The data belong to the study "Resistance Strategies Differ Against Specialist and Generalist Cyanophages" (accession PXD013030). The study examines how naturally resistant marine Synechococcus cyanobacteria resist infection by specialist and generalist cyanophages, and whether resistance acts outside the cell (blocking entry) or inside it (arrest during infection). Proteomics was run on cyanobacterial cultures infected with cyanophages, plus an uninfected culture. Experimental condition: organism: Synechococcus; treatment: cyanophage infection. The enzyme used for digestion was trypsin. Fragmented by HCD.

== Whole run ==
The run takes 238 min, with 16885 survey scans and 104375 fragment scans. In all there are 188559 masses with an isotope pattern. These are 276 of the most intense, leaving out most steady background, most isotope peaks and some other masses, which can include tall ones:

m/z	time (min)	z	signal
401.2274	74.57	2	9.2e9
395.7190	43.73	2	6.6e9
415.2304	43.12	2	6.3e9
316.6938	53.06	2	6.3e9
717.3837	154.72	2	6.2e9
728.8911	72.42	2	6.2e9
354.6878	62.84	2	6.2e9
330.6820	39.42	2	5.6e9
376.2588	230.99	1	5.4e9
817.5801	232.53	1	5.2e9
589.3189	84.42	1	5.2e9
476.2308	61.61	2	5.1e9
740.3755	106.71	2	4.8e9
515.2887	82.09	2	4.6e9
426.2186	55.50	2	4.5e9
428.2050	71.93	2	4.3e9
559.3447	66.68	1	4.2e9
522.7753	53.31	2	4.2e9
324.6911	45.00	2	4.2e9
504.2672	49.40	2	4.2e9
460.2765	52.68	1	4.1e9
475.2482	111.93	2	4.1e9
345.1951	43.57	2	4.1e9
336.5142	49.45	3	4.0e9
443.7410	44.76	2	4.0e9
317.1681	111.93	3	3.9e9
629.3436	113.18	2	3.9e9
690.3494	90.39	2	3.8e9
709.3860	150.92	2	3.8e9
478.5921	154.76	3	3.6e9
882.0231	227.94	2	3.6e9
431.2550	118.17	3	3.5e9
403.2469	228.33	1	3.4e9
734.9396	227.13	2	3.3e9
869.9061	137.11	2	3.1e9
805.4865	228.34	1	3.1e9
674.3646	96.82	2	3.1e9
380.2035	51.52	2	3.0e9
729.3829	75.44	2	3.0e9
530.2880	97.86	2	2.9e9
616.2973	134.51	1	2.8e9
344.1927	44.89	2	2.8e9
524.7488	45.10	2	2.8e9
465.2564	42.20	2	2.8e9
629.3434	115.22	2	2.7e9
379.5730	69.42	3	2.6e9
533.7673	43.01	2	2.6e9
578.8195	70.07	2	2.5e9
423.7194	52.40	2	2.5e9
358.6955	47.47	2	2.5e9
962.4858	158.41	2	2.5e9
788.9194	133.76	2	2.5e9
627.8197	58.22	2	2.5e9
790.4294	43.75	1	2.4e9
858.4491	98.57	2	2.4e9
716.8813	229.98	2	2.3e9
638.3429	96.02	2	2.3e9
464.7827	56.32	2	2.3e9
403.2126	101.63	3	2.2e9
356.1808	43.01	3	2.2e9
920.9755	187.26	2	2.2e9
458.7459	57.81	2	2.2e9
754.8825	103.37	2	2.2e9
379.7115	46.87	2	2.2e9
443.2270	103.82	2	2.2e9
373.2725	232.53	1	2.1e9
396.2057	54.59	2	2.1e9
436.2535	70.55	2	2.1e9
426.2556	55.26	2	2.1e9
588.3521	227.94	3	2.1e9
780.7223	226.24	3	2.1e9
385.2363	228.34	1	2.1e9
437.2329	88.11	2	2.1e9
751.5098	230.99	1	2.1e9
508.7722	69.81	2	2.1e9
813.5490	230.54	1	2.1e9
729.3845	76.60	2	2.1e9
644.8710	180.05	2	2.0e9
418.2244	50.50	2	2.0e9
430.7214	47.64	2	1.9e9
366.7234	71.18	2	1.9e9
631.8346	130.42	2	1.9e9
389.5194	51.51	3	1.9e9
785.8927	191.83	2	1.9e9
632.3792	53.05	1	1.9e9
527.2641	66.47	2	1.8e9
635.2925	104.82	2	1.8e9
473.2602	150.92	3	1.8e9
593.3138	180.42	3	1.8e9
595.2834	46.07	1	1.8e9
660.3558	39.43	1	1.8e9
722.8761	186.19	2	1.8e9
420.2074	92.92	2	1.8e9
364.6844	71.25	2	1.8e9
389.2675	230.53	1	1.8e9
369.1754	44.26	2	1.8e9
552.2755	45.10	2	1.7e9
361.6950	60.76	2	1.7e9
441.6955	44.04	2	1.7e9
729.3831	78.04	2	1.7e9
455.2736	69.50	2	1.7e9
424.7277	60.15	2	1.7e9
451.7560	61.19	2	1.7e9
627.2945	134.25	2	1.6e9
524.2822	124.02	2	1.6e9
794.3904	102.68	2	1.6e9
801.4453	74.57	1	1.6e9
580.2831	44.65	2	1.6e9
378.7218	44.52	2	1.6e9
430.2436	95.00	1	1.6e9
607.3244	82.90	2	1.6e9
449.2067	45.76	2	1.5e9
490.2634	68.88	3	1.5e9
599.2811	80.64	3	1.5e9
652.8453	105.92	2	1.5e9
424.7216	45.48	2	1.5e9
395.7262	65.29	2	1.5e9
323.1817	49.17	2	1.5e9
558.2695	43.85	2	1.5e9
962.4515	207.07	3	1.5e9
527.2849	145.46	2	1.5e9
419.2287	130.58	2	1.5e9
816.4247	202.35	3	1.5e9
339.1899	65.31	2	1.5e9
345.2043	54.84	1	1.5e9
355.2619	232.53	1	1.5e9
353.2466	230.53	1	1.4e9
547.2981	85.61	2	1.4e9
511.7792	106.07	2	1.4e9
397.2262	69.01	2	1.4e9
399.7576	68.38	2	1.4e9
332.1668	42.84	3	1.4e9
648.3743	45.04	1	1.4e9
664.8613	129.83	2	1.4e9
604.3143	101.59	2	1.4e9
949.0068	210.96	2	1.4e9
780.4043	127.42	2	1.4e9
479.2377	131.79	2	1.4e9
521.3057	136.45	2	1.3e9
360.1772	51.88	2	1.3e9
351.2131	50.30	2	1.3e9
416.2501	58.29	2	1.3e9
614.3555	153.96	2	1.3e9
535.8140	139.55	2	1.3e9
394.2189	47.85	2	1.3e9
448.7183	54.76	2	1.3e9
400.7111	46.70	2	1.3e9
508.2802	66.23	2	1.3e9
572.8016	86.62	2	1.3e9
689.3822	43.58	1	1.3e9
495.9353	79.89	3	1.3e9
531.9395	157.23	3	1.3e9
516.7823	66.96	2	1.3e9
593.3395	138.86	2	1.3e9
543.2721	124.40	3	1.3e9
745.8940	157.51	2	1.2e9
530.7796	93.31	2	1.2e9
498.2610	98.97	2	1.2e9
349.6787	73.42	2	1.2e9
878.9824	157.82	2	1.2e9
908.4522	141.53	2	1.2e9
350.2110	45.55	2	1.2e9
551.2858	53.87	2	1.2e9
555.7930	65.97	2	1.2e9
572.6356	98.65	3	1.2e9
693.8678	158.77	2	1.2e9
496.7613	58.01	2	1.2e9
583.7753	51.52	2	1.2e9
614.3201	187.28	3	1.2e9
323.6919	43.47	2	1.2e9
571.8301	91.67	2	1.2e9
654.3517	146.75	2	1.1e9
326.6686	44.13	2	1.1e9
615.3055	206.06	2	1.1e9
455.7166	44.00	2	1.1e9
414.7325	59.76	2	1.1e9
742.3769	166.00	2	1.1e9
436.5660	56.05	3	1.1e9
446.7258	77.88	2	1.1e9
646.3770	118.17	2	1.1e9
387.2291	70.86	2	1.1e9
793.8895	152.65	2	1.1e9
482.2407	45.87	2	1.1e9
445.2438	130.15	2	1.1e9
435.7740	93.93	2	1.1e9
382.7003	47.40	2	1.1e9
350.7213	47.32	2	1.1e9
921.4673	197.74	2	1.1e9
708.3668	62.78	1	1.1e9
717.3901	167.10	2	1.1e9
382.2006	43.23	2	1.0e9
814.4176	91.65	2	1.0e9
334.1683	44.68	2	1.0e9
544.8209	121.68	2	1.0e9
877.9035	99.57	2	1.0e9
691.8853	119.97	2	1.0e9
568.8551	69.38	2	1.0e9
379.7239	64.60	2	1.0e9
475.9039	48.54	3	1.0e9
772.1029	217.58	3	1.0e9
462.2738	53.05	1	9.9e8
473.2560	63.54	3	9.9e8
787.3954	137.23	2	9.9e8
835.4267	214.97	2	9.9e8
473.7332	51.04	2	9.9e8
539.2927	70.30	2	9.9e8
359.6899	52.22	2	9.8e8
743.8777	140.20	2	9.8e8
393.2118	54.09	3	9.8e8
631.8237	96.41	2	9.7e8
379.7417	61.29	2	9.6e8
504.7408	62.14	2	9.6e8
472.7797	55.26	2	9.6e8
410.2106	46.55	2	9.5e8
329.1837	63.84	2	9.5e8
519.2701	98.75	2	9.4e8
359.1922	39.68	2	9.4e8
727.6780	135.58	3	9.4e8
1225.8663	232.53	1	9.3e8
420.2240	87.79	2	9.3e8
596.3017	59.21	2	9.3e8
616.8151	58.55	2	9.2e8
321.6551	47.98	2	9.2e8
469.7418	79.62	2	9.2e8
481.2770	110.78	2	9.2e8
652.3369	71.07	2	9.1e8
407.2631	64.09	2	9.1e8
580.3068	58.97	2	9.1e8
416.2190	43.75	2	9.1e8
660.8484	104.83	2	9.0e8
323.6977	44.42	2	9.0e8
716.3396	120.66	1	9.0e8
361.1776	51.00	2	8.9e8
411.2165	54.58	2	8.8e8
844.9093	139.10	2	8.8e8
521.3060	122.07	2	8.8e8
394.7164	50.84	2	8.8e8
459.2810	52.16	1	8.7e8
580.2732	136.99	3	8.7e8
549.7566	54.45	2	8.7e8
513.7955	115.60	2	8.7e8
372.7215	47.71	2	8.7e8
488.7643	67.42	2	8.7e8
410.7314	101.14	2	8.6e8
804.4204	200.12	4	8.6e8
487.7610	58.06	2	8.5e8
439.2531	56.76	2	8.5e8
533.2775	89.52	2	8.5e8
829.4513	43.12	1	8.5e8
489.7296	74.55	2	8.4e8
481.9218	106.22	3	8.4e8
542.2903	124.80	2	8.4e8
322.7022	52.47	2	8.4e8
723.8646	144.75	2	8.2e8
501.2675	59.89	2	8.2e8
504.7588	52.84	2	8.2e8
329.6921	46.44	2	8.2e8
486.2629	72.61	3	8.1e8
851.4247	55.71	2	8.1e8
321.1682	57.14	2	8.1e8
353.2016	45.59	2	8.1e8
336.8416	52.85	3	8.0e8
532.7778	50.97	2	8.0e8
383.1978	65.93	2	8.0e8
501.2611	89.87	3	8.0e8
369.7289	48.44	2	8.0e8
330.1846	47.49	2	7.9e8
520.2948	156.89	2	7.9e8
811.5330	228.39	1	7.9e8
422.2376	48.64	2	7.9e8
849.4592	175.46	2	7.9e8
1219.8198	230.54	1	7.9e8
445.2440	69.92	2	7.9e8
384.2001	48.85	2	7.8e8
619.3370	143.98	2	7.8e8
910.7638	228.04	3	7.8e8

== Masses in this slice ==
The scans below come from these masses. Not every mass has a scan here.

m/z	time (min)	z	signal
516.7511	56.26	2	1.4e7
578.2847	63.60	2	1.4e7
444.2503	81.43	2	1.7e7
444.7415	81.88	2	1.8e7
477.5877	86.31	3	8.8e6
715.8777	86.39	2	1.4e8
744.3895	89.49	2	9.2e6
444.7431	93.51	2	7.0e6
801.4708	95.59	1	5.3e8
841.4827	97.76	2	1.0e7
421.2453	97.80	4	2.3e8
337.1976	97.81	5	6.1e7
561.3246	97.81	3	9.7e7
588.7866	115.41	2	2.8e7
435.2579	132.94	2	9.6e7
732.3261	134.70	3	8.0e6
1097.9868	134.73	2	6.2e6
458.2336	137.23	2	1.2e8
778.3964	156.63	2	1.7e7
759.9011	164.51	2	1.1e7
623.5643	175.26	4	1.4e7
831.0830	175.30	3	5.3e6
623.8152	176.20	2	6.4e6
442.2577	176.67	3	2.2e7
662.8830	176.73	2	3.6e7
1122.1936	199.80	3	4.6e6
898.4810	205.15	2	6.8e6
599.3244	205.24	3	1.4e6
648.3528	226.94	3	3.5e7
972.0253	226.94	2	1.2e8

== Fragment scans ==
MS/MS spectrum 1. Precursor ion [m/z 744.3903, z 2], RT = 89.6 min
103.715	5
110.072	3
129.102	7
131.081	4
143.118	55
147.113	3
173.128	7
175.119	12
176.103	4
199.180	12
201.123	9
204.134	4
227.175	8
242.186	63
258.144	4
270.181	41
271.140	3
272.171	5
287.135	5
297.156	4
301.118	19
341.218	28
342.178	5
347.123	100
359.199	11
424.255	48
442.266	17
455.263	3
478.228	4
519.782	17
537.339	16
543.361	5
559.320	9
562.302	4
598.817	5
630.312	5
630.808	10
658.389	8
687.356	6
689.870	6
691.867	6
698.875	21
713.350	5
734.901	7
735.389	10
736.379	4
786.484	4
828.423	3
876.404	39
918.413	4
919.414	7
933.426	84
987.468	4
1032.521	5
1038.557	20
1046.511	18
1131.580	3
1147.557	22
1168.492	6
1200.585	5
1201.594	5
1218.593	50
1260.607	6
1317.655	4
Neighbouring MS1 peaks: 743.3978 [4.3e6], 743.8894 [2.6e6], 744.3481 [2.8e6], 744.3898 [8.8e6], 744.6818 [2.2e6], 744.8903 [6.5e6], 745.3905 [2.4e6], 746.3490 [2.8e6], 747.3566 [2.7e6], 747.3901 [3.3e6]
Possible peptides:
1) [+57.0215]-IVATIGPATESSER, probable, 85%
2) something else, unlikely, 15%
Peak annotations: 143.118 = a1; 175.119 = y1; 242.186 = a2; 270.181 = b2; 287.135 = y2-NH3; 341.218 = b3; 424.255 = b4-H2O; 442.266 = b4; 478.228 = y4; 537.339 = b5-H2O; 735.389 = precursor-H2O++; 876.404 = y8; 933.426 = y9; 1046.511 = y10; 1147.557 = y11; 1200.585 = y12-H2O; 1201.594 = y12-H2O iso1; 1218.593 = y12; 1317.655 = y13

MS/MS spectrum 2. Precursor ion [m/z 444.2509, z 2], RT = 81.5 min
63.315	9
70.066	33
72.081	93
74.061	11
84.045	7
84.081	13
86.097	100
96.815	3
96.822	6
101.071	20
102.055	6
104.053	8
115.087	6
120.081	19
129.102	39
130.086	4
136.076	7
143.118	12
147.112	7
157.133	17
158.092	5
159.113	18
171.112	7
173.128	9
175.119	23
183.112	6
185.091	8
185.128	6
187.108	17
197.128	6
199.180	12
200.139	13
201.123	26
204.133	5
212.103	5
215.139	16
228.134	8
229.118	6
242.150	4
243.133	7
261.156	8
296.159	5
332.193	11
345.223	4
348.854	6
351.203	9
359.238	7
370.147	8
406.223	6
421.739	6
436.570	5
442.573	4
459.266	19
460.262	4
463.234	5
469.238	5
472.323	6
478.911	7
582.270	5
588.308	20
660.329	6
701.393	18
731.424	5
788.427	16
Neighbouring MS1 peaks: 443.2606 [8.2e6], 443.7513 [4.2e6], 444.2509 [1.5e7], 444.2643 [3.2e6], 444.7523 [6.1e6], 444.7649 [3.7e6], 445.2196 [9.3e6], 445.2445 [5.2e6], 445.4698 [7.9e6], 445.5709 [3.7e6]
Possible peptides:
1) VSLENGLR, confident, 99%
Peak annotations: 72.081 = Imm-V; 84.045 = Imm-E-H2O; 86.097 = Imm-L/I; 102.055 = Imm-E; 143.118 = internal GL-CO; 158.092 = y1-NH3; 159.113 = a2; 171.112 = internal GL; 173.128 = internal SL-CO; 175.119 = y1; 183.112 = internal SL-H2O; 187.108 = b2; 201.123 = internal SL; 215.139 = internal LE-CO; 243.133 = internal LE; 345.223 = y3; 351.203 = y6++; 459.266 = y4; 588.308 = y5; 701.393 = y6; 788.427 = y7

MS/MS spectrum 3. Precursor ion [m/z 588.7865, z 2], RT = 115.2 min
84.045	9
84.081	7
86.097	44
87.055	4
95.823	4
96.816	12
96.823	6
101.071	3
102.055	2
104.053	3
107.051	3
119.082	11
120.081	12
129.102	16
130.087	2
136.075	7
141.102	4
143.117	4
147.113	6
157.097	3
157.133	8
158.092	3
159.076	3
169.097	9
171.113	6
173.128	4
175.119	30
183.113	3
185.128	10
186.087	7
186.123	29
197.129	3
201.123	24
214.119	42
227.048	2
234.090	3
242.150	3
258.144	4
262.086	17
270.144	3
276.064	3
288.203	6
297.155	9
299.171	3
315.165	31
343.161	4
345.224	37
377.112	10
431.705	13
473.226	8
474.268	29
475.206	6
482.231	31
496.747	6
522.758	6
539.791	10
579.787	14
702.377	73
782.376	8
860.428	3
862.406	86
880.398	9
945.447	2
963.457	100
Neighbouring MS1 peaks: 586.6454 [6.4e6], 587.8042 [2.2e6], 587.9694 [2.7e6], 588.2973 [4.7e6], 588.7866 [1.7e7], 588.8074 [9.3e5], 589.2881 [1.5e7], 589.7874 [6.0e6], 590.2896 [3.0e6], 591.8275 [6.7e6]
Possible peptides:
1) GGVTC[+57.0215]DLEGLR, confident, 99%
Peak annotations: 84.045 = Imm-E-H2O; 86.097 = Imm-L/I; 87.055 = a2; 102.055 = Imm-E; 129.102 = internal GV-CO; 143.117 = internal GL-CO; 157.097 = internal GV; 158.092 = y1-NH3; 171.113 = internal GL; 173.128 = internal VT-CO; 175.119 = y1; 183.113 = internal VT-H2O; 186.123 = a3; 201.123 = internal VT; 214.119 = b3; 234.090 = internal TC[+57.0215]-CO; 258.144 = internal GVT; 262.086 = internal TC[+57.0215]; 276.064 = internal C[+57.0215]D; 288.203 = y2; 297.155 = b4-H2O; 315.165 = b4; 345.224 = y3; 377.112 = internal TC[+57.0215]D; 431.705 = y7++; 473.226 = y8-H2O++; 474.268 = y4; 482.231 = y8++; 522.758 = y9-H2O++; 579.787 = precursor-H2O++; 702.377 = y6; 862.406 = y7; 945.447 = y8-H2O; 963.457 = y8

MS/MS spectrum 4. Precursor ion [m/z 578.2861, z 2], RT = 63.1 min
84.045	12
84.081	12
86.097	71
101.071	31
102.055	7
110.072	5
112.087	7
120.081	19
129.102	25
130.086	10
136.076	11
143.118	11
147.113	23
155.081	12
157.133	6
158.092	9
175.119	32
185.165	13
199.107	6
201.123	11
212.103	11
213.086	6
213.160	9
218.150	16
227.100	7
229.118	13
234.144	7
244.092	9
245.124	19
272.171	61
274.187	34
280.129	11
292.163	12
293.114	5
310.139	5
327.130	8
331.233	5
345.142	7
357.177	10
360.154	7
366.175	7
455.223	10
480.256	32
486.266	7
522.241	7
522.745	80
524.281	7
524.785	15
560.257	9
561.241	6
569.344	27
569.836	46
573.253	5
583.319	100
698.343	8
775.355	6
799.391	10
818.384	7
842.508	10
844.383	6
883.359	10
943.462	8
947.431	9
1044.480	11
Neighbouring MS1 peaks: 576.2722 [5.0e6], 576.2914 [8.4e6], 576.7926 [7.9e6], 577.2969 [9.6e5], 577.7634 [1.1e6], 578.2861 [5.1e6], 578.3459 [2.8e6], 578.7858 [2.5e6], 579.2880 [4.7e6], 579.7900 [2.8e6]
Possible peptides:
1) LDQTDPPDVR, confident, 99%
Peak annotations: 84.045 = Imm-Q-NH3; 86.097 = Imm-L/I; 101.071 = Imm-Q; 112.087 = Imm-R-NH3; 158.092 = y1-NH3; 175.119 = y1; 201.123 = a2; 229.118 = b2; 274.187 = y2; 292.163 = y5++; 310.139 = internal DPP; 327.130 = internal DQT-H2O; 345.142 = internal DQT; 357.177 = b3; 455.223 = y8-H2O++; 486.266 = y4; 573.253 = b5; 583.319 = y5; 698.343 = y6; 799.391 = y7

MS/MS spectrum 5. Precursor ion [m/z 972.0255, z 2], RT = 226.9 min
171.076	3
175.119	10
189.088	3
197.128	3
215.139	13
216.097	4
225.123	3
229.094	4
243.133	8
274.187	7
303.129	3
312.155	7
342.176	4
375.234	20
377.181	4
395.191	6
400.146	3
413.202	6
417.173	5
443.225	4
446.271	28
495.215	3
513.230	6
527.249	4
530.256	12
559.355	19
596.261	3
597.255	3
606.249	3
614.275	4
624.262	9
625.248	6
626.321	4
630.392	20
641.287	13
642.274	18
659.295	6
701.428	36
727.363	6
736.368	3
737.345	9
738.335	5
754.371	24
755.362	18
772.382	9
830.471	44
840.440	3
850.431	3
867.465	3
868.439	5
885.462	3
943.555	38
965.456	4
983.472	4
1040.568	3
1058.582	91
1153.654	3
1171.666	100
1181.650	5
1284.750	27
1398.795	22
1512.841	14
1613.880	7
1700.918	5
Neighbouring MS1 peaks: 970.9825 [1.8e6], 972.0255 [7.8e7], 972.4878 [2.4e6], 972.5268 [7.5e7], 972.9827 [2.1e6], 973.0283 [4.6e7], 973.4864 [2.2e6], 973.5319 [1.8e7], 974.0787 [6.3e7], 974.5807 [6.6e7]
Possible peptides:
1) ELSTNNLLDLEAALATVR, confident, 99%
Peak annotations: 171.076 = internal ST-H2O; 175.119 = y1; 189.088 = internal ST; 215.139 = a2; 216.097 = internal TN; 225.123 = b2-H2O; 229.094 = internal NN; 243.133 = b2; 274.187 = y2; 303.129 = internal STN; 312.155 = b3-H2O; 342.176 = internal NNL; 375.234 = y3; 413.202 = b4-H2O; 417.173 = internal STNN; 443.225 = internal TNNL; 446.271 = y4; 527.249 = b5-H2O; 559.355 = y5; 630.392 = y6; 641.287 = b6-H2O; 642.274 = b6-NH3; 659.295 = b6; 701.428 = y7; 754.371 = b7-H2O; 755.362 = b7-NH3; 772.382 = b7; 830.471 = y8; 868.439 = b8-NH3; 885.462 = b8; 943.555 = y9; 983.472 = b9-NH3; 1040.568 = y10-H2O; 1058.582 = y10; 1153.654 = y11-H2O; 1171.666 = y11; 1284.750 = y12; 1398.795 = y13; 1512.841 = y14; 1613.880 = y15; 1700.918 = y16

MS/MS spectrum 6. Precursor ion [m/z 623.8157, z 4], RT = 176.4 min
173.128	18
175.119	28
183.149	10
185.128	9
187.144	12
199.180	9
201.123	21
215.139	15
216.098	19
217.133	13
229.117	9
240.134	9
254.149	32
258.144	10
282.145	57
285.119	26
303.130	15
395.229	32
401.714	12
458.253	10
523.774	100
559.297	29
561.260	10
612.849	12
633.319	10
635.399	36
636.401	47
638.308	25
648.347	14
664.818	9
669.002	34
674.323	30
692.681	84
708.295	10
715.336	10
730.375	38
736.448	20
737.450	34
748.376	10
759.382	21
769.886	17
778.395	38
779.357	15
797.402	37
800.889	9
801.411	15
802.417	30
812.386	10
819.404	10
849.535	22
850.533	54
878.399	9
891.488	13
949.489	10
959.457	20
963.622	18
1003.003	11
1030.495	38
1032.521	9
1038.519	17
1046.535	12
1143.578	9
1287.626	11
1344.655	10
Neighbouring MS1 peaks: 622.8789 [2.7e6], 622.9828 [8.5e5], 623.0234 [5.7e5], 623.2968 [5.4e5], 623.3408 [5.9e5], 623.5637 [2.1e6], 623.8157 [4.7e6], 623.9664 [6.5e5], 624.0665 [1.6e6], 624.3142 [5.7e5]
Possible peptides:
1) TGGSIAFTRPLN[+0.9840]GGDPFKDTPWR as its M+1 isotope, probable, 90%
Peak annotations: 173.128 = internal SI-CO; 175.119 = y1; 185.128 = internal IA; 201.123 = internal SI; 216.098 = b3; 229.117 = internal LN[+0.9840]; 240.134 = internal GSI-H2O; 258.144 = internal GSI; 285.119 = b4-H2O; 303.130 = b4; 401.714 = y6++; 458.253 = y3; 523.774 = y8++; 559.297 = y4; 638.308 = y11++; 669.002 = y17+++; 674.323 = y5; 692.681 = y18+++; 730.375 = y19+++; 759.382 = y20+++; 778.395 = y21+++; 797.402 = y22+++; 800.889 = y14++; 802.417 = y6; 949.489 = y7; 1003.003 = y17++; 1038.519 = y18++; 1046.535 = y8

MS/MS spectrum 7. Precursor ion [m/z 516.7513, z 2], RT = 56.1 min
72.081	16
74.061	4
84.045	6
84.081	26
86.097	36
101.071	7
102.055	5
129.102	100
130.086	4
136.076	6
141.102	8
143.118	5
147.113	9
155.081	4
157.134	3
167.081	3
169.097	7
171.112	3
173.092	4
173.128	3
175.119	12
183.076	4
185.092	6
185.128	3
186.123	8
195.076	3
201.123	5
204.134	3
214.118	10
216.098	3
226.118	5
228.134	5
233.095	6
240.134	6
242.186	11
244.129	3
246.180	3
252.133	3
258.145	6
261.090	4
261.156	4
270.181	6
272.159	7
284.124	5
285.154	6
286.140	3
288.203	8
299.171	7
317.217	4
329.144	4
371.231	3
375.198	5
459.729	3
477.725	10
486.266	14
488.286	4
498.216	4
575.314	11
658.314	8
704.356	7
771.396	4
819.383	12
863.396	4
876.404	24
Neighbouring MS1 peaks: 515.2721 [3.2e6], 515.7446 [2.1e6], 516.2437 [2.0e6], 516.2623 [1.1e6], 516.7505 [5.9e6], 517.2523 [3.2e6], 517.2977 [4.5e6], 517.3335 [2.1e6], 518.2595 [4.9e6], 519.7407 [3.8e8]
Possible peptides:
1) [+57.0215]-VGDESLAER, likely, 80%
2) something else, unlikely, 20%
Peak annotations: 72.081 = Imm-V; 84.045 = Imm-E-H2O; 86.097 = Imm-L/I; 102.055 = Imm-E; 129.102 = a1; 157.134 = internal LA-CO; 173.128 = internal SL-CO; 175.119 = y1; 185.128 = internal LA; 186.123 = a2; 201.123 = internal SL; 214.118 = b2; 272.159 = internal SLA; 329.144 = b3; 375.198 = y3; 488.286 = y4; 575.314 = y5; 704.356 = y6; 819.383 = y7; 876.404 = y8

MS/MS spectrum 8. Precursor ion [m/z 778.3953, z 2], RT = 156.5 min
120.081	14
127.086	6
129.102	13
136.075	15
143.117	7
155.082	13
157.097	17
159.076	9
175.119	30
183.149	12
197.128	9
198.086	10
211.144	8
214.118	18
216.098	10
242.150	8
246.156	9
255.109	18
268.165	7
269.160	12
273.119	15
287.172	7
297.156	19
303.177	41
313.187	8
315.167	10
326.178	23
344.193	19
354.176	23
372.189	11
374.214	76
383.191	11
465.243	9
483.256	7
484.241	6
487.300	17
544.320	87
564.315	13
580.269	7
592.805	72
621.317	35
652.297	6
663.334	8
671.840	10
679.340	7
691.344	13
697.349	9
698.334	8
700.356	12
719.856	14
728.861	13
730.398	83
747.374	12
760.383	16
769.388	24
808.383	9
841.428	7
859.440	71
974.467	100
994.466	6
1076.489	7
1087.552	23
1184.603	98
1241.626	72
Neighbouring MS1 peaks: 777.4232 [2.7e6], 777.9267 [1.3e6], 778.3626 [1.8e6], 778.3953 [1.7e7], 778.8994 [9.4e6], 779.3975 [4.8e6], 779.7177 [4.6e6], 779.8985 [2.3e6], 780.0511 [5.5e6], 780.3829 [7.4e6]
Possible peptides:
1) VGGTGPLDEWGIAGAR, confident, 99%
Peak annotations: 127.086 = internal GP-CO; 129.102 = a2; 155.082 = internal GP; 157.097 = b2; 159.076 = internal GT; 175.119 = y1; 183.149 = internal PL-CO; 198.086 = internal GGT-H2O; 211.144 = internal PL; 214.118 = b3; 216.098 = internal GGT; 242.150 = internal GIA; 246.156 = y2; 268.165 = internal GPL; 273.119 = internal GGTG; 287.172 = a4; 297.156 = b4-H2O; 303.177 = y3; 313.187 = internal IAGA; 315.167 = b4; 344.193 = a5; 354.176 = b5-H2O; 372.189 = b5; 374.214 = y4; 383.191 = internal GPLD; 487.300 = y5; 544.320 = y6; 564.315 = b7-H2O; 592.805 = y11++; 621.317 = y12++; 671.840 = y13++; 679.340 = b8-H2O; 691.344 = y14-H2O++; 697.349 = b8; 700.356 = y14++; 719.856 = y15-H2O++; 728.861 = y15++; 730.398 = y7; 769.388 = precursor-H2O++; 808.383 = b9-H2O; 841.428 = y8-H2O; 859.440 = y8; 974.467 = y9; 994.466 = b10-H2O; 1087.552 = y10; 1184.603 = y11; 1241.626 = y12

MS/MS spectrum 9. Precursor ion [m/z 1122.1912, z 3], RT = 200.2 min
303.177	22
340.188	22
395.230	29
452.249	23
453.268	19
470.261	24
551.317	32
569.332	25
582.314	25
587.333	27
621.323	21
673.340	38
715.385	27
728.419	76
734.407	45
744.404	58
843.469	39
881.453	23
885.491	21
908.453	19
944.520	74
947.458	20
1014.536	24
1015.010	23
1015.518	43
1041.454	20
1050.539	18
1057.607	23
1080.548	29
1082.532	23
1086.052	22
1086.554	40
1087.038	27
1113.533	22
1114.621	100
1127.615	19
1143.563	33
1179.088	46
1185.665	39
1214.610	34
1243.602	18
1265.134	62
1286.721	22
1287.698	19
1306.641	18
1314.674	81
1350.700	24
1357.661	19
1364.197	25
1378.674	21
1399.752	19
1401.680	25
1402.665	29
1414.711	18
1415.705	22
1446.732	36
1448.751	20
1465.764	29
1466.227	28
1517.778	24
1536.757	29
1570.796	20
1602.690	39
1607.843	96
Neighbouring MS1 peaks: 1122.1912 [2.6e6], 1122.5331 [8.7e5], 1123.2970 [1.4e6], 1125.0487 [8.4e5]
Possible peptides:
1) ADVFEPGDHASTFGGNPFAC[+57.0215]TAGLTVAQEIQR as its M+1 isotope, probable, 85%
2) something else, unlikely, 15%
Peak annotations: 303.177 = y2; 744.404 = y6; 843.469 = y7; 881.453 = y16++; 944.520 = y8; 1057.607 = y9; 1114.621 = y10; 1185.665 = y11; 1286.721 = y12; 1401.680 = y27++; 1446.732 = y13; 1517.778 = y14; 1602.690 = b16

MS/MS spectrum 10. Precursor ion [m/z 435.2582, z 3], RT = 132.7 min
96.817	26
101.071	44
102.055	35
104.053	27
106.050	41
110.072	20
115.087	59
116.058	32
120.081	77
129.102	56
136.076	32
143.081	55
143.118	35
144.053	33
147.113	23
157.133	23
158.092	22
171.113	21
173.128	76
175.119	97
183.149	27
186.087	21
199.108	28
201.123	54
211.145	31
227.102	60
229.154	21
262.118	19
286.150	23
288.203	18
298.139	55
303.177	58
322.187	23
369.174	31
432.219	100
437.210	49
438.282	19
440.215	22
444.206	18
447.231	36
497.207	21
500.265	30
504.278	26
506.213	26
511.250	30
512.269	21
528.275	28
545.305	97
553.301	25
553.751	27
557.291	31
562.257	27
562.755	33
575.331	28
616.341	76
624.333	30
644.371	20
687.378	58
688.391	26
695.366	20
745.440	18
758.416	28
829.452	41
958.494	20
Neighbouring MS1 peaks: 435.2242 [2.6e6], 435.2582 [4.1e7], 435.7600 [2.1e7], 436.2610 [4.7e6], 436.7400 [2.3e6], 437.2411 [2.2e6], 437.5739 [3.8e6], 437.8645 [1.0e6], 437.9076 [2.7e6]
Possible peptides:
1) ANVFLKRGEIR as its M+1 isotope, possible, 60%
2) something else, possible, 40%
Peak annotations: 102.055 = Imm-E; 120.081 = Imm-F; 158.092 = a2; 175.119 = y1; 186.087 = b2; 288.203 = y2; 432.219 = b4; 545.305 = b5

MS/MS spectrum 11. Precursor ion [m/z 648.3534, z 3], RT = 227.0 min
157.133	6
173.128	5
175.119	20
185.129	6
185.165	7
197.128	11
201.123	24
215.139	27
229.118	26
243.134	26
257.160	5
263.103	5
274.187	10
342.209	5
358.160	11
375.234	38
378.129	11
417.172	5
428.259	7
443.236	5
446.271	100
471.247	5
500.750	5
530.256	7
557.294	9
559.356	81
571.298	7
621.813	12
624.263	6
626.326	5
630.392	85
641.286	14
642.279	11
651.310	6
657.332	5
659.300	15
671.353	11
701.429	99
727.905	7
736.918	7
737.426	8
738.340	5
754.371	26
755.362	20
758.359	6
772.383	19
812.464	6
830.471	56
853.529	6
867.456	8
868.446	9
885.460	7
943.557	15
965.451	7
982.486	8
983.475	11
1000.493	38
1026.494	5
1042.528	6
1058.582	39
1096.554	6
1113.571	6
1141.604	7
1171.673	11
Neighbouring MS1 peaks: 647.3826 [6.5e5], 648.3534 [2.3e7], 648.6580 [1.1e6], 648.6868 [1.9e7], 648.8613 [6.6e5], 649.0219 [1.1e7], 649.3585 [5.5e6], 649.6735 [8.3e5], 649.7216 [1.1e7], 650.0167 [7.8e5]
The same neutral mass as scan 5, in a different charge state and at about the same time. Recurring here: that scan's y4, y5, y6, y7, y8, y9, y10 and y11.
Possible peptides:
1) ELSTNNLLDLEAALATVR, confident, 99%
Peak annotations: 157.133 = internal AL-CO; 173.128 = internal LS-CO; 175.119 = y1; 185.129 = internal AL; 201.123 = internal LS; 215.139 = a2; 229.118 = internal LD; 243.134 = b2; 257.160 = y2-NH3; 274.187 = y2; 342.209 = y7-H2O++; 358.160 = internal DLE; 375.234 = y3; 417.172 = internal STNN; 428.259 = y4-H2O; 446.271 = y4; 471.247 = internal LDLE; 559.356 = y5; 630.392 = y6; 641.286 = b6-H2O; 642.279 = b6-NH3; 659.300 = b6; 701.429 = y7; 754.371 = b7-H2O; 755.362 = b7-NH3; 772.383 = b7; 812.464 = y8-H2O; 830.471 = y8; 867.456 = b8-H2O; 868.446 = b8-NH3; 885.460 = b8; 943.557 = y9; 982.486 = b9-H2O; 983.475 = b9-NH3; 1000.493 = b9; 1058.582 = y10; 1096.554 = b10-NH3; 1113.571 = b10; 1171.673 = y11

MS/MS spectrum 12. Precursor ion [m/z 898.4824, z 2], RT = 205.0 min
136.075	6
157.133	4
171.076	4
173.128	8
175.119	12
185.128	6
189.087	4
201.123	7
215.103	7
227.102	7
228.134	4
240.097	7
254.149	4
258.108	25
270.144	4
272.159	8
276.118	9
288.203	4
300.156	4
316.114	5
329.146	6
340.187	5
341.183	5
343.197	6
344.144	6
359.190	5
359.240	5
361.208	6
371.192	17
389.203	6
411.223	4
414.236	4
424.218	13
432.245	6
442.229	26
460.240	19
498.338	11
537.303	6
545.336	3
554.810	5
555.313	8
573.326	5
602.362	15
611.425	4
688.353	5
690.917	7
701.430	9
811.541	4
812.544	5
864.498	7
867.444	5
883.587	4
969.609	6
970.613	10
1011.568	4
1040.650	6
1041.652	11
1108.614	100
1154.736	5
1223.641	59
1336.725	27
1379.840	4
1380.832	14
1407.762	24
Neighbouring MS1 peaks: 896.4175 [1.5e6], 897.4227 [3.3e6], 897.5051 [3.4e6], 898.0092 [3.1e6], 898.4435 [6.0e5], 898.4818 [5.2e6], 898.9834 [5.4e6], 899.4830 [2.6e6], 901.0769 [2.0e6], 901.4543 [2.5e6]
Possible peptides:
1) TSSIAIDPFYVGSVALR, confident, 99%
Peak annotations: 136.075 = Imm-Y; 157.133 = internal IA-CO; 171.076 = b2-H2O; 173.128 = internal SI-CO; 175.119 = y1; 185.128 = internal IA; 189.087 = b2; 201.123 = internal SI; 254.149 = internal SIA-H2O; 258.108 = b3-H2O; 272.159 = internal SIA; 276.118 = b3; 288.203 = y2; 300.156 = internal AID; 343.197 = internal VGSV; 359.190 = internal SSIA; 359.240 = y3; 361.208 = a4; 371.192 = b4-H2O; 389.203 = b4; 432.245 = a5; 442.229 = b5-H2O; 460.240 = b5; 545.336 = y5; 554.810 = y10++; 555.313 = b6-H2O; 573.326 = b6; 602.362 = y6; 688.353 = b7; 701.430 = y7; 864.498 = y8; 1011.568 = y9; 1108.614 = y10; 1223.641 = y11; 1336.725 = y12; 1407.762 = y13

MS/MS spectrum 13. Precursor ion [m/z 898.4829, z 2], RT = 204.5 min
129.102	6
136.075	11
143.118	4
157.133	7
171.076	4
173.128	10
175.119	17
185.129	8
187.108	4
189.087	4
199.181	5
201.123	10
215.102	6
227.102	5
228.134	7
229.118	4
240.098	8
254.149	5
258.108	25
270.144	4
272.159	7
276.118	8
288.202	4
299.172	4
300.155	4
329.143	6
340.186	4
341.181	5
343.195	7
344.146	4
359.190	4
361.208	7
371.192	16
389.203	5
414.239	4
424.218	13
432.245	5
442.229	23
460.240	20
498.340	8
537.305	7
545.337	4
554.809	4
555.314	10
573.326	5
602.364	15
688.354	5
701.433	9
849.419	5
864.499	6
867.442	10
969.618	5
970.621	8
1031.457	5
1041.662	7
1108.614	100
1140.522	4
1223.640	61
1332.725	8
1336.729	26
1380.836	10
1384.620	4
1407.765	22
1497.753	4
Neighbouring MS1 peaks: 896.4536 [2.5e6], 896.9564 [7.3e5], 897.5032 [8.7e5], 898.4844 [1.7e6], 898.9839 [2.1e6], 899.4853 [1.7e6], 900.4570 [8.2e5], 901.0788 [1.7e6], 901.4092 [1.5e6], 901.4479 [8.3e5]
The same precursor as scan 12. The peaks in common include scan 12's y6, y7, y8, y10, y10++, y11, y12 and y13.
Possible peptides:
1) TSSIAIDPFYVGSVALR, confident, 99%
Peak annotations: 136.075 = Imm-Y; 157.133 = internal IA-CO; 171.076 = b2-H2O; 173.128 = internal SI-CO; 175.119 = y1; 185.129 = internal IA; 187.108 = internal SV; 189.087 = b2; 201.123 = internal SI; 229.118 = internal ID; 254.149 = internal SIA-H2O; 258.108 = b3-H2O; 272.159 = internal SIA; 276.118 = b3; 288.202 = y2; 300.155 = internal AID; 343.195 = internal VGSV; 359.190 = internal SSIA; 361.208 = a4; 371.192 = b4-H2O; 389.203 = b4; 432.245 = a5; 442.229 = b5-H2O; 460.240 = b5; 545.337 = y5; 554.809 = y10++; 555.314 = b6-H2O; 573.326 = b6; 602.364 = y6; 688.354 = b7; 701.433 = y7; 864.499 = y8; 1108.614 = y10; 1223.640 = y11; 1336.729 = y12; 1407.765 = y13

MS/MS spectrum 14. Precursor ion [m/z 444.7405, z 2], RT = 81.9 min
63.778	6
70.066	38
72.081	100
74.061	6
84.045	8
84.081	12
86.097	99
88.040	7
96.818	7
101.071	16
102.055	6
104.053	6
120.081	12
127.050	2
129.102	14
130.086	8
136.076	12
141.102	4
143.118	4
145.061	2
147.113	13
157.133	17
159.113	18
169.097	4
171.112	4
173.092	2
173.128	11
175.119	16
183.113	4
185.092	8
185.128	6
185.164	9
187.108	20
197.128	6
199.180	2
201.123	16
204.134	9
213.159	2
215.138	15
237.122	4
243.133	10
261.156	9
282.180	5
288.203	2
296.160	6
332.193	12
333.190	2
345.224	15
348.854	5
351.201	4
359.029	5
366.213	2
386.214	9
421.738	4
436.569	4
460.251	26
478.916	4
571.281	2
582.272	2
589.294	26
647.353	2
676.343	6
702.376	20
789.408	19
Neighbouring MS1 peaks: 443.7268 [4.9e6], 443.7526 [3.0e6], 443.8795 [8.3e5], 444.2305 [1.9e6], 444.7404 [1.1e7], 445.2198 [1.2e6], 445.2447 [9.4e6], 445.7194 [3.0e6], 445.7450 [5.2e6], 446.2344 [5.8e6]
Compared with scan 2, the neutral mass is about 0.98 Da heavier. Recurring here: scan 2's b2, y1 and y3. Shifted by that mass: scan 2's y4 to 460.251, y5 to 589.294, y6 to 702.376, y7 to 789.408.
Possible peptides:
1) VSLEN[+0.9840]GLR, confident, 99%
Peak annotations: 72.081 = Imm-V; 84.045 = Imm-E-H2O; 86.097 = Imm-L/I; 102.055 = Imm-E; 143.118 = internal GL-CO; 159.113 = a2; 169.097 = b2-H2O; 171.112 = internal GL; 173.128 = internal SL-CO; 175.119 = y1; 183.113 = internal SL-H2O; 187.108 = b2; 201.123 = internal SL; 215.138 = internal LE-CO; 243.133 = internal LE; 282.180 = b3-H2O; 288.203 = y2; 345.224 = y3; 460.251 = y4; 571.281 = y5-H2O; 589.294 = y5; 702.376 = y6; 789.408 = y7

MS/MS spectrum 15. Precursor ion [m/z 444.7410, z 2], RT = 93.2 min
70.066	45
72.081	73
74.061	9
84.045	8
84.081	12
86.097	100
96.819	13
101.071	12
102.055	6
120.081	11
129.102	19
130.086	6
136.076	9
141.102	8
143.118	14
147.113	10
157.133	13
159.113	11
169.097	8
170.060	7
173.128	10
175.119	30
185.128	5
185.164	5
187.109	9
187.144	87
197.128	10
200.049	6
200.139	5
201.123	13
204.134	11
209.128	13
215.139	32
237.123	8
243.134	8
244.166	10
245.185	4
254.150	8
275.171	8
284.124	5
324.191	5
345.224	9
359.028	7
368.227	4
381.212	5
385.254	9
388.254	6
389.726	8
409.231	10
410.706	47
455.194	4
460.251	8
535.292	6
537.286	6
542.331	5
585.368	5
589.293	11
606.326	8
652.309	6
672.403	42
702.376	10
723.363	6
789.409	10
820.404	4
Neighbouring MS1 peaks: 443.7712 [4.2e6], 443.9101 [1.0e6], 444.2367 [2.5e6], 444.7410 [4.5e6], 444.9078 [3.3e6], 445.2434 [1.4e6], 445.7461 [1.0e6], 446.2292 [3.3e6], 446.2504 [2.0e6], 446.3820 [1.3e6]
Same precursor as scan 14, but 11 min later. Shared peaks include scan 14's b2, y1, y3, y4, y5, y6 and y7.
Possible peptides:
1) VSLEN[+0.9840]GLR, probable, 85%
2) something else, unlikely, 15%
Peak annotations: 72.081 = Imm-V; 84.045 = Imm-E-H2O; 86.097 = Imm-L/I; 102.055 = Imm-E; 159.113 = a2; 169.097 = b2-H2O; 175.119 = y1; 187.109 = b2; 345.224 = y3; 460.251 = y4; 589.293 = y5; 702.376 = y6; 789.409 = y7

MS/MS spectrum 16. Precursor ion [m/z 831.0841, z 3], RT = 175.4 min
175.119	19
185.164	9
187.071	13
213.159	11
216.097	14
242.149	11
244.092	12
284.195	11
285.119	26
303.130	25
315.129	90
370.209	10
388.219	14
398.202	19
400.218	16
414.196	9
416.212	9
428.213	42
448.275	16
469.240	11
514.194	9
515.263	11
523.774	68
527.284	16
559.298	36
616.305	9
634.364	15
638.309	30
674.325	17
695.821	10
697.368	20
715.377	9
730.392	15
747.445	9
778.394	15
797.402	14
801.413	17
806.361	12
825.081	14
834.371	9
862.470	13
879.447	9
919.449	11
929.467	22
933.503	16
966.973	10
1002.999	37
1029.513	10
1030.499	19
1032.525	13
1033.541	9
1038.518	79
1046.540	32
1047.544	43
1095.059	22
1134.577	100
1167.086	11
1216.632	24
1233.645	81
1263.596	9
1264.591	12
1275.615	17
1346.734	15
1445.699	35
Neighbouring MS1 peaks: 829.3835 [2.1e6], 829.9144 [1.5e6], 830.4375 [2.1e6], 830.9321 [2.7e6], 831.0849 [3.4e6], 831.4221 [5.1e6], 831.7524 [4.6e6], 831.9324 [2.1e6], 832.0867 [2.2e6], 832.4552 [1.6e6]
Possible peptides:
1) TGGSIAFTRPLN[+0.9840]GGDPFKDTPWR, confident, 99%
Peak annotations: 175.119 = y1; 216.097 = b3; 285.119 = b4-H2O; 303.130 = b4; 388.219 = a5; 398.202 = b5-H2O; 416.212 = b5; 469.240 = b6-H2O; 515.263 = y8-NH3++; 523.774 = y8++; 559.298 = y4; 616.305 = b7-H2O; 638.309 = y11++; 674.325 = y5; 695.821 = y12++; 778.394 = y21+++; 797.402 = y22+++; 825.081 = precursor-H2O+++; 929.467 = y16++; 966.973 = b19++; 1002.999 = y17++; 1029.513 = y8-NH3; 1038.518 = y18++; 1046.540 = y8; 1095.059 = y19++; 1167.086 = y21++; 1216.632 = b12; 1275.615 = y11; 1445.699 = b15

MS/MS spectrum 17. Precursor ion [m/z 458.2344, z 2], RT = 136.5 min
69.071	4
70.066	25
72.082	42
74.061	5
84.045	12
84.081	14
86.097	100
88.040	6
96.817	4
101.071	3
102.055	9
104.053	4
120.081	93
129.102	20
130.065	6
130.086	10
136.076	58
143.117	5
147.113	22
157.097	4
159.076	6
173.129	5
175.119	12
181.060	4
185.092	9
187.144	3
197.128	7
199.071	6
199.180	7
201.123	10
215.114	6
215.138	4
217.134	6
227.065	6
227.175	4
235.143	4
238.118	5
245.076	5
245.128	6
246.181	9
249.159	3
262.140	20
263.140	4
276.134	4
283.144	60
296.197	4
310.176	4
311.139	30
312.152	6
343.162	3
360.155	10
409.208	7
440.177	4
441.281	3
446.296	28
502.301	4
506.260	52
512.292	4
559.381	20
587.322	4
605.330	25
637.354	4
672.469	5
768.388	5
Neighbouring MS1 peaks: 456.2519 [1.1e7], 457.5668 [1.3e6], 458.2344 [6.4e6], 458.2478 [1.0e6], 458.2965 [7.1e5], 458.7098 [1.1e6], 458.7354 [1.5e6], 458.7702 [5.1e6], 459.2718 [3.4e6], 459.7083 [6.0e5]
Possible peptides:
1) FYVPFDK, confident, 99%
Peak annotations: 70.066 = Imm-P; 72.082 = Imm-V; 84.081 = Imm-K-NH3; 88.040 = Imm-D; 120.081 = Imm-F; 129.102 = y1-H2O; 130.086 = y1-NH3; 136.076 = Imm-Y; 147.113 = y1; 197.128 = internal VP; 217.134 = internal PF-CO; 235.143 = internal YV-CO; 245.128 = internal PF; 262.140 = y2; 263.140 = internal YV; 283.144 = a2; 311.139 = b2; 360.155 = internal PFD; 409.208 = y3; 506.260 = y4; 587.322 = y5-H2O; 605.330 = y5; 768.388 = y6

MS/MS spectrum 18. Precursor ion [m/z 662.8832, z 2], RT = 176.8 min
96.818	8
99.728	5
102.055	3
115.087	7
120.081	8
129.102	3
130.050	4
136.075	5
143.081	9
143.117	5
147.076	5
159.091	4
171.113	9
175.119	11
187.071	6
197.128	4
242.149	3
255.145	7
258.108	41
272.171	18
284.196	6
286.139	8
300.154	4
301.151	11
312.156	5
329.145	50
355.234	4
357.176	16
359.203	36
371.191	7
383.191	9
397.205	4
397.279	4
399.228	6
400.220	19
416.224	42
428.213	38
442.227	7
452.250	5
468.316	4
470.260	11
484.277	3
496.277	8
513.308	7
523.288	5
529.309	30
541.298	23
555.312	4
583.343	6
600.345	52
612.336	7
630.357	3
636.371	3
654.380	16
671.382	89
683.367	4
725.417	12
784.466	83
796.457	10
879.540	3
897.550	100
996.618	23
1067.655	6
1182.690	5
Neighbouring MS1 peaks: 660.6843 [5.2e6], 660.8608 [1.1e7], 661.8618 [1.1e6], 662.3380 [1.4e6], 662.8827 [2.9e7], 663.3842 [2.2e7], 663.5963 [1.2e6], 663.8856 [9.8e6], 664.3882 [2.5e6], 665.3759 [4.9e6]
Possible peptides:
1) AADAVLLAAIGSPR, confident, 99%
Peak annotations: 115.087 = a2; 143.081 = b2; 143.117 = internal AV-CO; 171.113 = internal AV; 175.119 = y1; 187.071 = internal AD; 242.149 = internal AIG; 255.145 = y2-NH3; 258.108 = b3; 272.171 = y2; 284.196 = internal AVL; 286.139 = internal DAV; 301.151 = a4; 329.145 = b4; 357.176 = internal ADAV; 359.203 = y3; 397.279 = internal AVLL; 400.220 = a5; 416.224 = y4; 428.213 = b5; 523.288 = b6-H2O; 529.309 = y5; 541.298 = b6; 600.345 = y6; 636.371 = b7-H2O; 654.380 = b7; 671.382 = y7; 725.417 = b8; 784.466 = y8; 796.457 = b9; 879.540 = y9-H2O; 897.550 = y9; 996.618 = y10; 1067.655 = y11; 1182.690 = y12

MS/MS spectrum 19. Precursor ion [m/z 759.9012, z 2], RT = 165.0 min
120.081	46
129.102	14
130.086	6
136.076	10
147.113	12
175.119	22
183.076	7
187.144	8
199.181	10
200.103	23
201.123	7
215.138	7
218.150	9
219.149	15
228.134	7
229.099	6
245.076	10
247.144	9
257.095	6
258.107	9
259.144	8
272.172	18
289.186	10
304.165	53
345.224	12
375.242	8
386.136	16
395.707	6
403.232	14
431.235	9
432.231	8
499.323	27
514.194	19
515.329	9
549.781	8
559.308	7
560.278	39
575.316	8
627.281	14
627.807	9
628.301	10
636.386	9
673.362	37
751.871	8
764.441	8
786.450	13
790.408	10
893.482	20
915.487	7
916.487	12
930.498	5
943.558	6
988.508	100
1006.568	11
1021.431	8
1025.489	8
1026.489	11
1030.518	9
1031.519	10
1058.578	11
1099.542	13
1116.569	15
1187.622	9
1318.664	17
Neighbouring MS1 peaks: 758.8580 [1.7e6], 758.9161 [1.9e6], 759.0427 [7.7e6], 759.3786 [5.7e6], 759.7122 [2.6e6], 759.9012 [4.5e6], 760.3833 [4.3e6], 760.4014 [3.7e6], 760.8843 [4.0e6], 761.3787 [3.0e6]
Possible peptides:
1) GVFVQPTPFEEIR, probable, 90%
Peak annotations: 120.081 = Imm-F; 129.102 = a2; 175.119 = y1; 304.165 = b3; 395.707 = y6++; 403.232 = b4; 549.781 = y9-H2O++; 790.408 = y6; 988.508 = y8; 1099.542 = y9-NH3; 1116.569 = y9

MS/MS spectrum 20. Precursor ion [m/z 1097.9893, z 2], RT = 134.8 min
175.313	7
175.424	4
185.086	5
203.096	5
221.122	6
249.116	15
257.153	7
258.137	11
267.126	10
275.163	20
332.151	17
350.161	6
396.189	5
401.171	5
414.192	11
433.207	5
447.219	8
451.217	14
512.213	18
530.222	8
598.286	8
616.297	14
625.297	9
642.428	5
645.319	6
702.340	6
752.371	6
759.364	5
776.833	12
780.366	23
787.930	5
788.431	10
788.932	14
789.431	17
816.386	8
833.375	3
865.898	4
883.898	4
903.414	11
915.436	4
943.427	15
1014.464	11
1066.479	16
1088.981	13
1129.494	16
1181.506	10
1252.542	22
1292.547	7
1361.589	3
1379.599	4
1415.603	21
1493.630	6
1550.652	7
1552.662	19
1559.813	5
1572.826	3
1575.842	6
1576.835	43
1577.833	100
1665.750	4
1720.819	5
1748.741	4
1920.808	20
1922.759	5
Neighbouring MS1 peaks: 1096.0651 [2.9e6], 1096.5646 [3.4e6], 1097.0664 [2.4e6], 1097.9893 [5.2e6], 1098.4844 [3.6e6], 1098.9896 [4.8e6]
Possible peptides:
1) [-17.0265]-QGPYTLHYADYSGGGPTGDQK, confident, 99%
Peak annotations: 447.219 = y4; 512.213 = b5-H2O; 530.222 = b5; 625.297 = b6-H2O; 645.319 = y6; 702.340 = y7; 752.371 = a7; 759.364 = y8; 776.833 = y15++; 780.366 = b7; 816.386 = y9; 833.375 = y16++; 883.898 = y17++; 903.414 = y10; 915.436 = a8; 943.427 = b8; 1014.464 = b9; 1066.479 = y11; 1088.981 = precursor-H2O++; 1129.494 = b10; 1181.506 = y12; 1252.542 = y13; 1292.547 = b11; 1361.589 = b12-H2O; 1379.599 = b12; 1415.603 = y14; 1493.630 = b14; 1550.652 = b15; 1552.662 = y15; 1665.750 = y16; 1748.741 = b17; 1920.808 = b19

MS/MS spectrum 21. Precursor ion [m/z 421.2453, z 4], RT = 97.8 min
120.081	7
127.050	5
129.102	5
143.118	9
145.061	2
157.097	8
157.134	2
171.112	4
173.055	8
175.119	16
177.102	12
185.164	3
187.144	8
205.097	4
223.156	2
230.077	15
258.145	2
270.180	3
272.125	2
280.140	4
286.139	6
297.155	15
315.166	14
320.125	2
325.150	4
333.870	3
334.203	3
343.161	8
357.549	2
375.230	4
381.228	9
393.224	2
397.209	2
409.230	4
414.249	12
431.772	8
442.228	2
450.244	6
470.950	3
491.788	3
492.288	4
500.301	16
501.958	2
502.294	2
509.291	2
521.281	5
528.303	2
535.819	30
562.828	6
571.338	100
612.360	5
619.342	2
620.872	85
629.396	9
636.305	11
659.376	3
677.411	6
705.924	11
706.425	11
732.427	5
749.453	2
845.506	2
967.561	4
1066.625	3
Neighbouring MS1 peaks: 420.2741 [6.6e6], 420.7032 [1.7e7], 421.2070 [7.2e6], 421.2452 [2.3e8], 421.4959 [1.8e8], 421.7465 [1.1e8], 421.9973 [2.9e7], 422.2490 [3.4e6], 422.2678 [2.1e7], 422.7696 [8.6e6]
Possible peptides:
1) VGDGLVAAHIIARPHR, confident, 99%
Peak annotations: 129.102 = a2; 143.118 = internal GL-CO; 145.061 = internal GD-CO; 157.097 = b2; 171.112 = internal GL; 173.055 = internal GD; 175.119 = y1; 230.077 = internal GDG; 270.180 = internal GLV; 272.125 = b3; 280.140 = internal AAH; 286.139 = internal DGL; 333.870 = y8+++; 334.203 = y8+++ iso1; 343.161 = internal GDGL; 357.549 = y9+++; 375.230 = y6++; 381.228 = y10+++; 409.230 = y3; 414.249 = y11+++; 431.772 = y7++; 442.228 = b5; 470.950 = y13+++; 491.788 = y8-NH3++; 500.301 = y8++; 509.291 = y14+++; 528.303 = y15+++; 535.819 = y9++; 562.828 = y10-NH3++; 571.338 = y10++; 612.360 = y11-NH3++; 619.342 = y5-NH3; 620.872 = y11++; 677.411 = y12++; 705.924 = y13++; 706.425 = y13++ iso1; 732.427 = y6-NH3; 749.453 = y6; 845.506 = y7-NH3
Likely also present: GFDAGAFR, 2+, precursor 420.70. Ions: 205.097 = b2; 320.125 = b3; 393.224 = y3; 450.244 = y4; 521.281 = y5; 636.305 = y6

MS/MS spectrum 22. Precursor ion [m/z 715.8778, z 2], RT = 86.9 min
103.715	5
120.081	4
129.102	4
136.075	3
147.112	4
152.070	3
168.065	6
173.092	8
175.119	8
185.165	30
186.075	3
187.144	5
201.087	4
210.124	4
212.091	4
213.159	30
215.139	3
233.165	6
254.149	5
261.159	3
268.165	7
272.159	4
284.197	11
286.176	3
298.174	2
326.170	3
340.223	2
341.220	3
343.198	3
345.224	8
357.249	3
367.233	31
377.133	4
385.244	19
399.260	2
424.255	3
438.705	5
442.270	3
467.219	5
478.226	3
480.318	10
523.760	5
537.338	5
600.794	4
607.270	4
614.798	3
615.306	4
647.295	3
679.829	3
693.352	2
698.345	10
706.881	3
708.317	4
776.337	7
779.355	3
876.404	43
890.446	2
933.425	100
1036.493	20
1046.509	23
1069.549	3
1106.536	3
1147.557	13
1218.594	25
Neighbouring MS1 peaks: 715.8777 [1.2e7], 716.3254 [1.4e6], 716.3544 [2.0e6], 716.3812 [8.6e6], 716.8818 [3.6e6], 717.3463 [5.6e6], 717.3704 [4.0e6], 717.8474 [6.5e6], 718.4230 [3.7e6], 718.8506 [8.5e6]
Relative to scan 1, this peptide measures about 57.03 Da lighter. The peaks in common include that scan's y1, y4, y8, y9, y10, y11 and y12. Shifted by that mass: scan 1's b2 to 213.159, b3 to 284.197, b4 to 385.244.
Possible peptides:
1) IVATIGPATESSER, confident, 99%
Peak annotations: 173.092 = internal AT; 175.119 = y1; 185.165 = a2; 187.144 = internal TI-CO; 213.159 = b2; 215.139 = internal TI; 254.149 = internal VAT-H2O; 268.165 = internal IGP; 272.159 = internal VAT; 284.197 = b3; 286.176 = internal ATI; 343.198 = internal ATIG; 357.249 = a4; 367.233 = b4-H2O; 385.244 = b4; 438.705 = y8++; 467.219 = y9++; 478.226 = y4; 480.318 = b5-H2O; 523.760 = y10++; 537.338 = b6-H2O; 600.794 = y12-H2O++; 607.270 = y5; 708.317 = y6; 779.355 = y7; 876.404 = y8; 933.425 = y9; 1046.509 = y10; 1147.557 = y11; 1218.594 = y12

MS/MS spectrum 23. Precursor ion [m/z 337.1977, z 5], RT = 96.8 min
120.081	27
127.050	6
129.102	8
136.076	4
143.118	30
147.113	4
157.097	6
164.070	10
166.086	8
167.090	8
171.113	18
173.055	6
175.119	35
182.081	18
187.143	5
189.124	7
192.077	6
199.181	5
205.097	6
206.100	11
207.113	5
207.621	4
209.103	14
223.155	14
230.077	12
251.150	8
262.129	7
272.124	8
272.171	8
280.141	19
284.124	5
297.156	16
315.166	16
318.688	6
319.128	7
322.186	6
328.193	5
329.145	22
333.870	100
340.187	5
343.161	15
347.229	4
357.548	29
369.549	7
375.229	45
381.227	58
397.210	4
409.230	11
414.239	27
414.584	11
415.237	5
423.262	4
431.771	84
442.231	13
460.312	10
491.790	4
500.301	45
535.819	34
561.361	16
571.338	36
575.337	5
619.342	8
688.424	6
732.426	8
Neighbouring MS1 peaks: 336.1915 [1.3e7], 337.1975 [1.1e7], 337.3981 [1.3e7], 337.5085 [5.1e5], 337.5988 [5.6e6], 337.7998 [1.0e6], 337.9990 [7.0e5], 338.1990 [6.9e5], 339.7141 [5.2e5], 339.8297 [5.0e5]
The same neutral mass as scan 21, at another charge. The peaks in common include scan 21's y6++, y7++, y8++, y8+++, y9++, y9+++, y10++ and y10+++.
Possible peptides:
1) VGDGLVAAHIIARPHR, confident, 99%
Peak annotations: 129.102 = a2; 143.118 = internal GL-CO; 157.097 = b2; 171.113 = internal GL; 173.055 = internal GD; 175.119 = y1; 209.103 = internal AH; 223.155 = internal HI-CO; 230.077 = internal GDG; 251.150 = internal HI; 272.124 = b3; 280.141 = internal AAH; 318.688 = y5++; 322.186 = internal AHI; 329.145 = b4; 333.870 = y8+++; 343.161 = internal GDGL; 357.548 = y9+++; 375.229 = y6++; 381.227 = y10+++; 409.230 = y3; 423.262 = y7-NH3++; 431.771 = y7++; 442.231 = b5; 491.790 = y8-NH3++; 500.301 = y8++; 535.819 = y9++; 571.338 = y10++; 619.342 = y5-NH3; 732.426 = y6-NH3

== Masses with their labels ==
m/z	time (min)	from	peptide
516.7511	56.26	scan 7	[+57.0215]-VGDESLAER (uncertain)
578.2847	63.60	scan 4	LDQTDPPDVR
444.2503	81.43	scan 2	VSLENGLR
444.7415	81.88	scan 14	VSLEN[+0.9840]GLR
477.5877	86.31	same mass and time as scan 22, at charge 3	IVATIGPATESSER
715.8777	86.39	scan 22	IVATIGPATESSER
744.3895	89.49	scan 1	[+57.0215]-IVATIGPATESSER
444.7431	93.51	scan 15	VSLEN[+0.9840]GLR
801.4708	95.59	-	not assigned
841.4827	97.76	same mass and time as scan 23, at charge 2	VGDGLVAAHIIARPHR
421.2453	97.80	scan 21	VGDGLVAAHIIARPHR
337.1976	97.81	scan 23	VGDGLVAAHIIARPHR
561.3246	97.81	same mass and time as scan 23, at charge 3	VGDGLVAAHIIARPHR
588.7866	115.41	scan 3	GGVTC[+57.0215]DLEGLR
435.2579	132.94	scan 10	ANVFLKRGEIR as its M+1 isotope (uncertain)
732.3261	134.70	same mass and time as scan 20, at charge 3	[-17.0265]-QGPYTLHYADYSGGGPTGDQK
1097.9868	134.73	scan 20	[-17.0265]-QGPYTLHYADYSGGGPTGDQK
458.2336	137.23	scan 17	FYVPFDK
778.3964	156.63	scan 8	VGGTGPLDEWGIAGAR
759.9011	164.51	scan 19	GVFVQPTPFEEIR
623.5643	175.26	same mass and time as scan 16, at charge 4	TGGSIAFTRPLN[+0.9840]GGDPFKDTPWR
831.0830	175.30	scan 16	TGGSIAFTRPLN[+0.9840]GGDPFKDTPWR
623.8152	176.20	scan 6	TGGSIAFTRPLN[+0.9840]GGDPFKDTPWR as its M+1 isotope
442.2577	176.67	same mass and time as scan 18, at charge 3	AADAVLLAAIGSPR
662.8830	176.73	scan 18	AADAVLLAAIGSPR
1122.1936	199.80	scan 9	ADVFEPGDHASTFGGNPFAC[+57.0215]TAGLTVAQEIQR as its M+1 isotope
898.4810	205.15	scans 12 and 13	TSSIAIDPFYVGSVALR
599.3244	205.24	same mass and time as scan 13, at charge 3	TSSIAIDPFYVGSVALR
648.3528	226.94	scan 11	ELSTNNLLDLEAALATVR
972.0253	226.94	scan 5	ELSTNNLLDLEAALATVR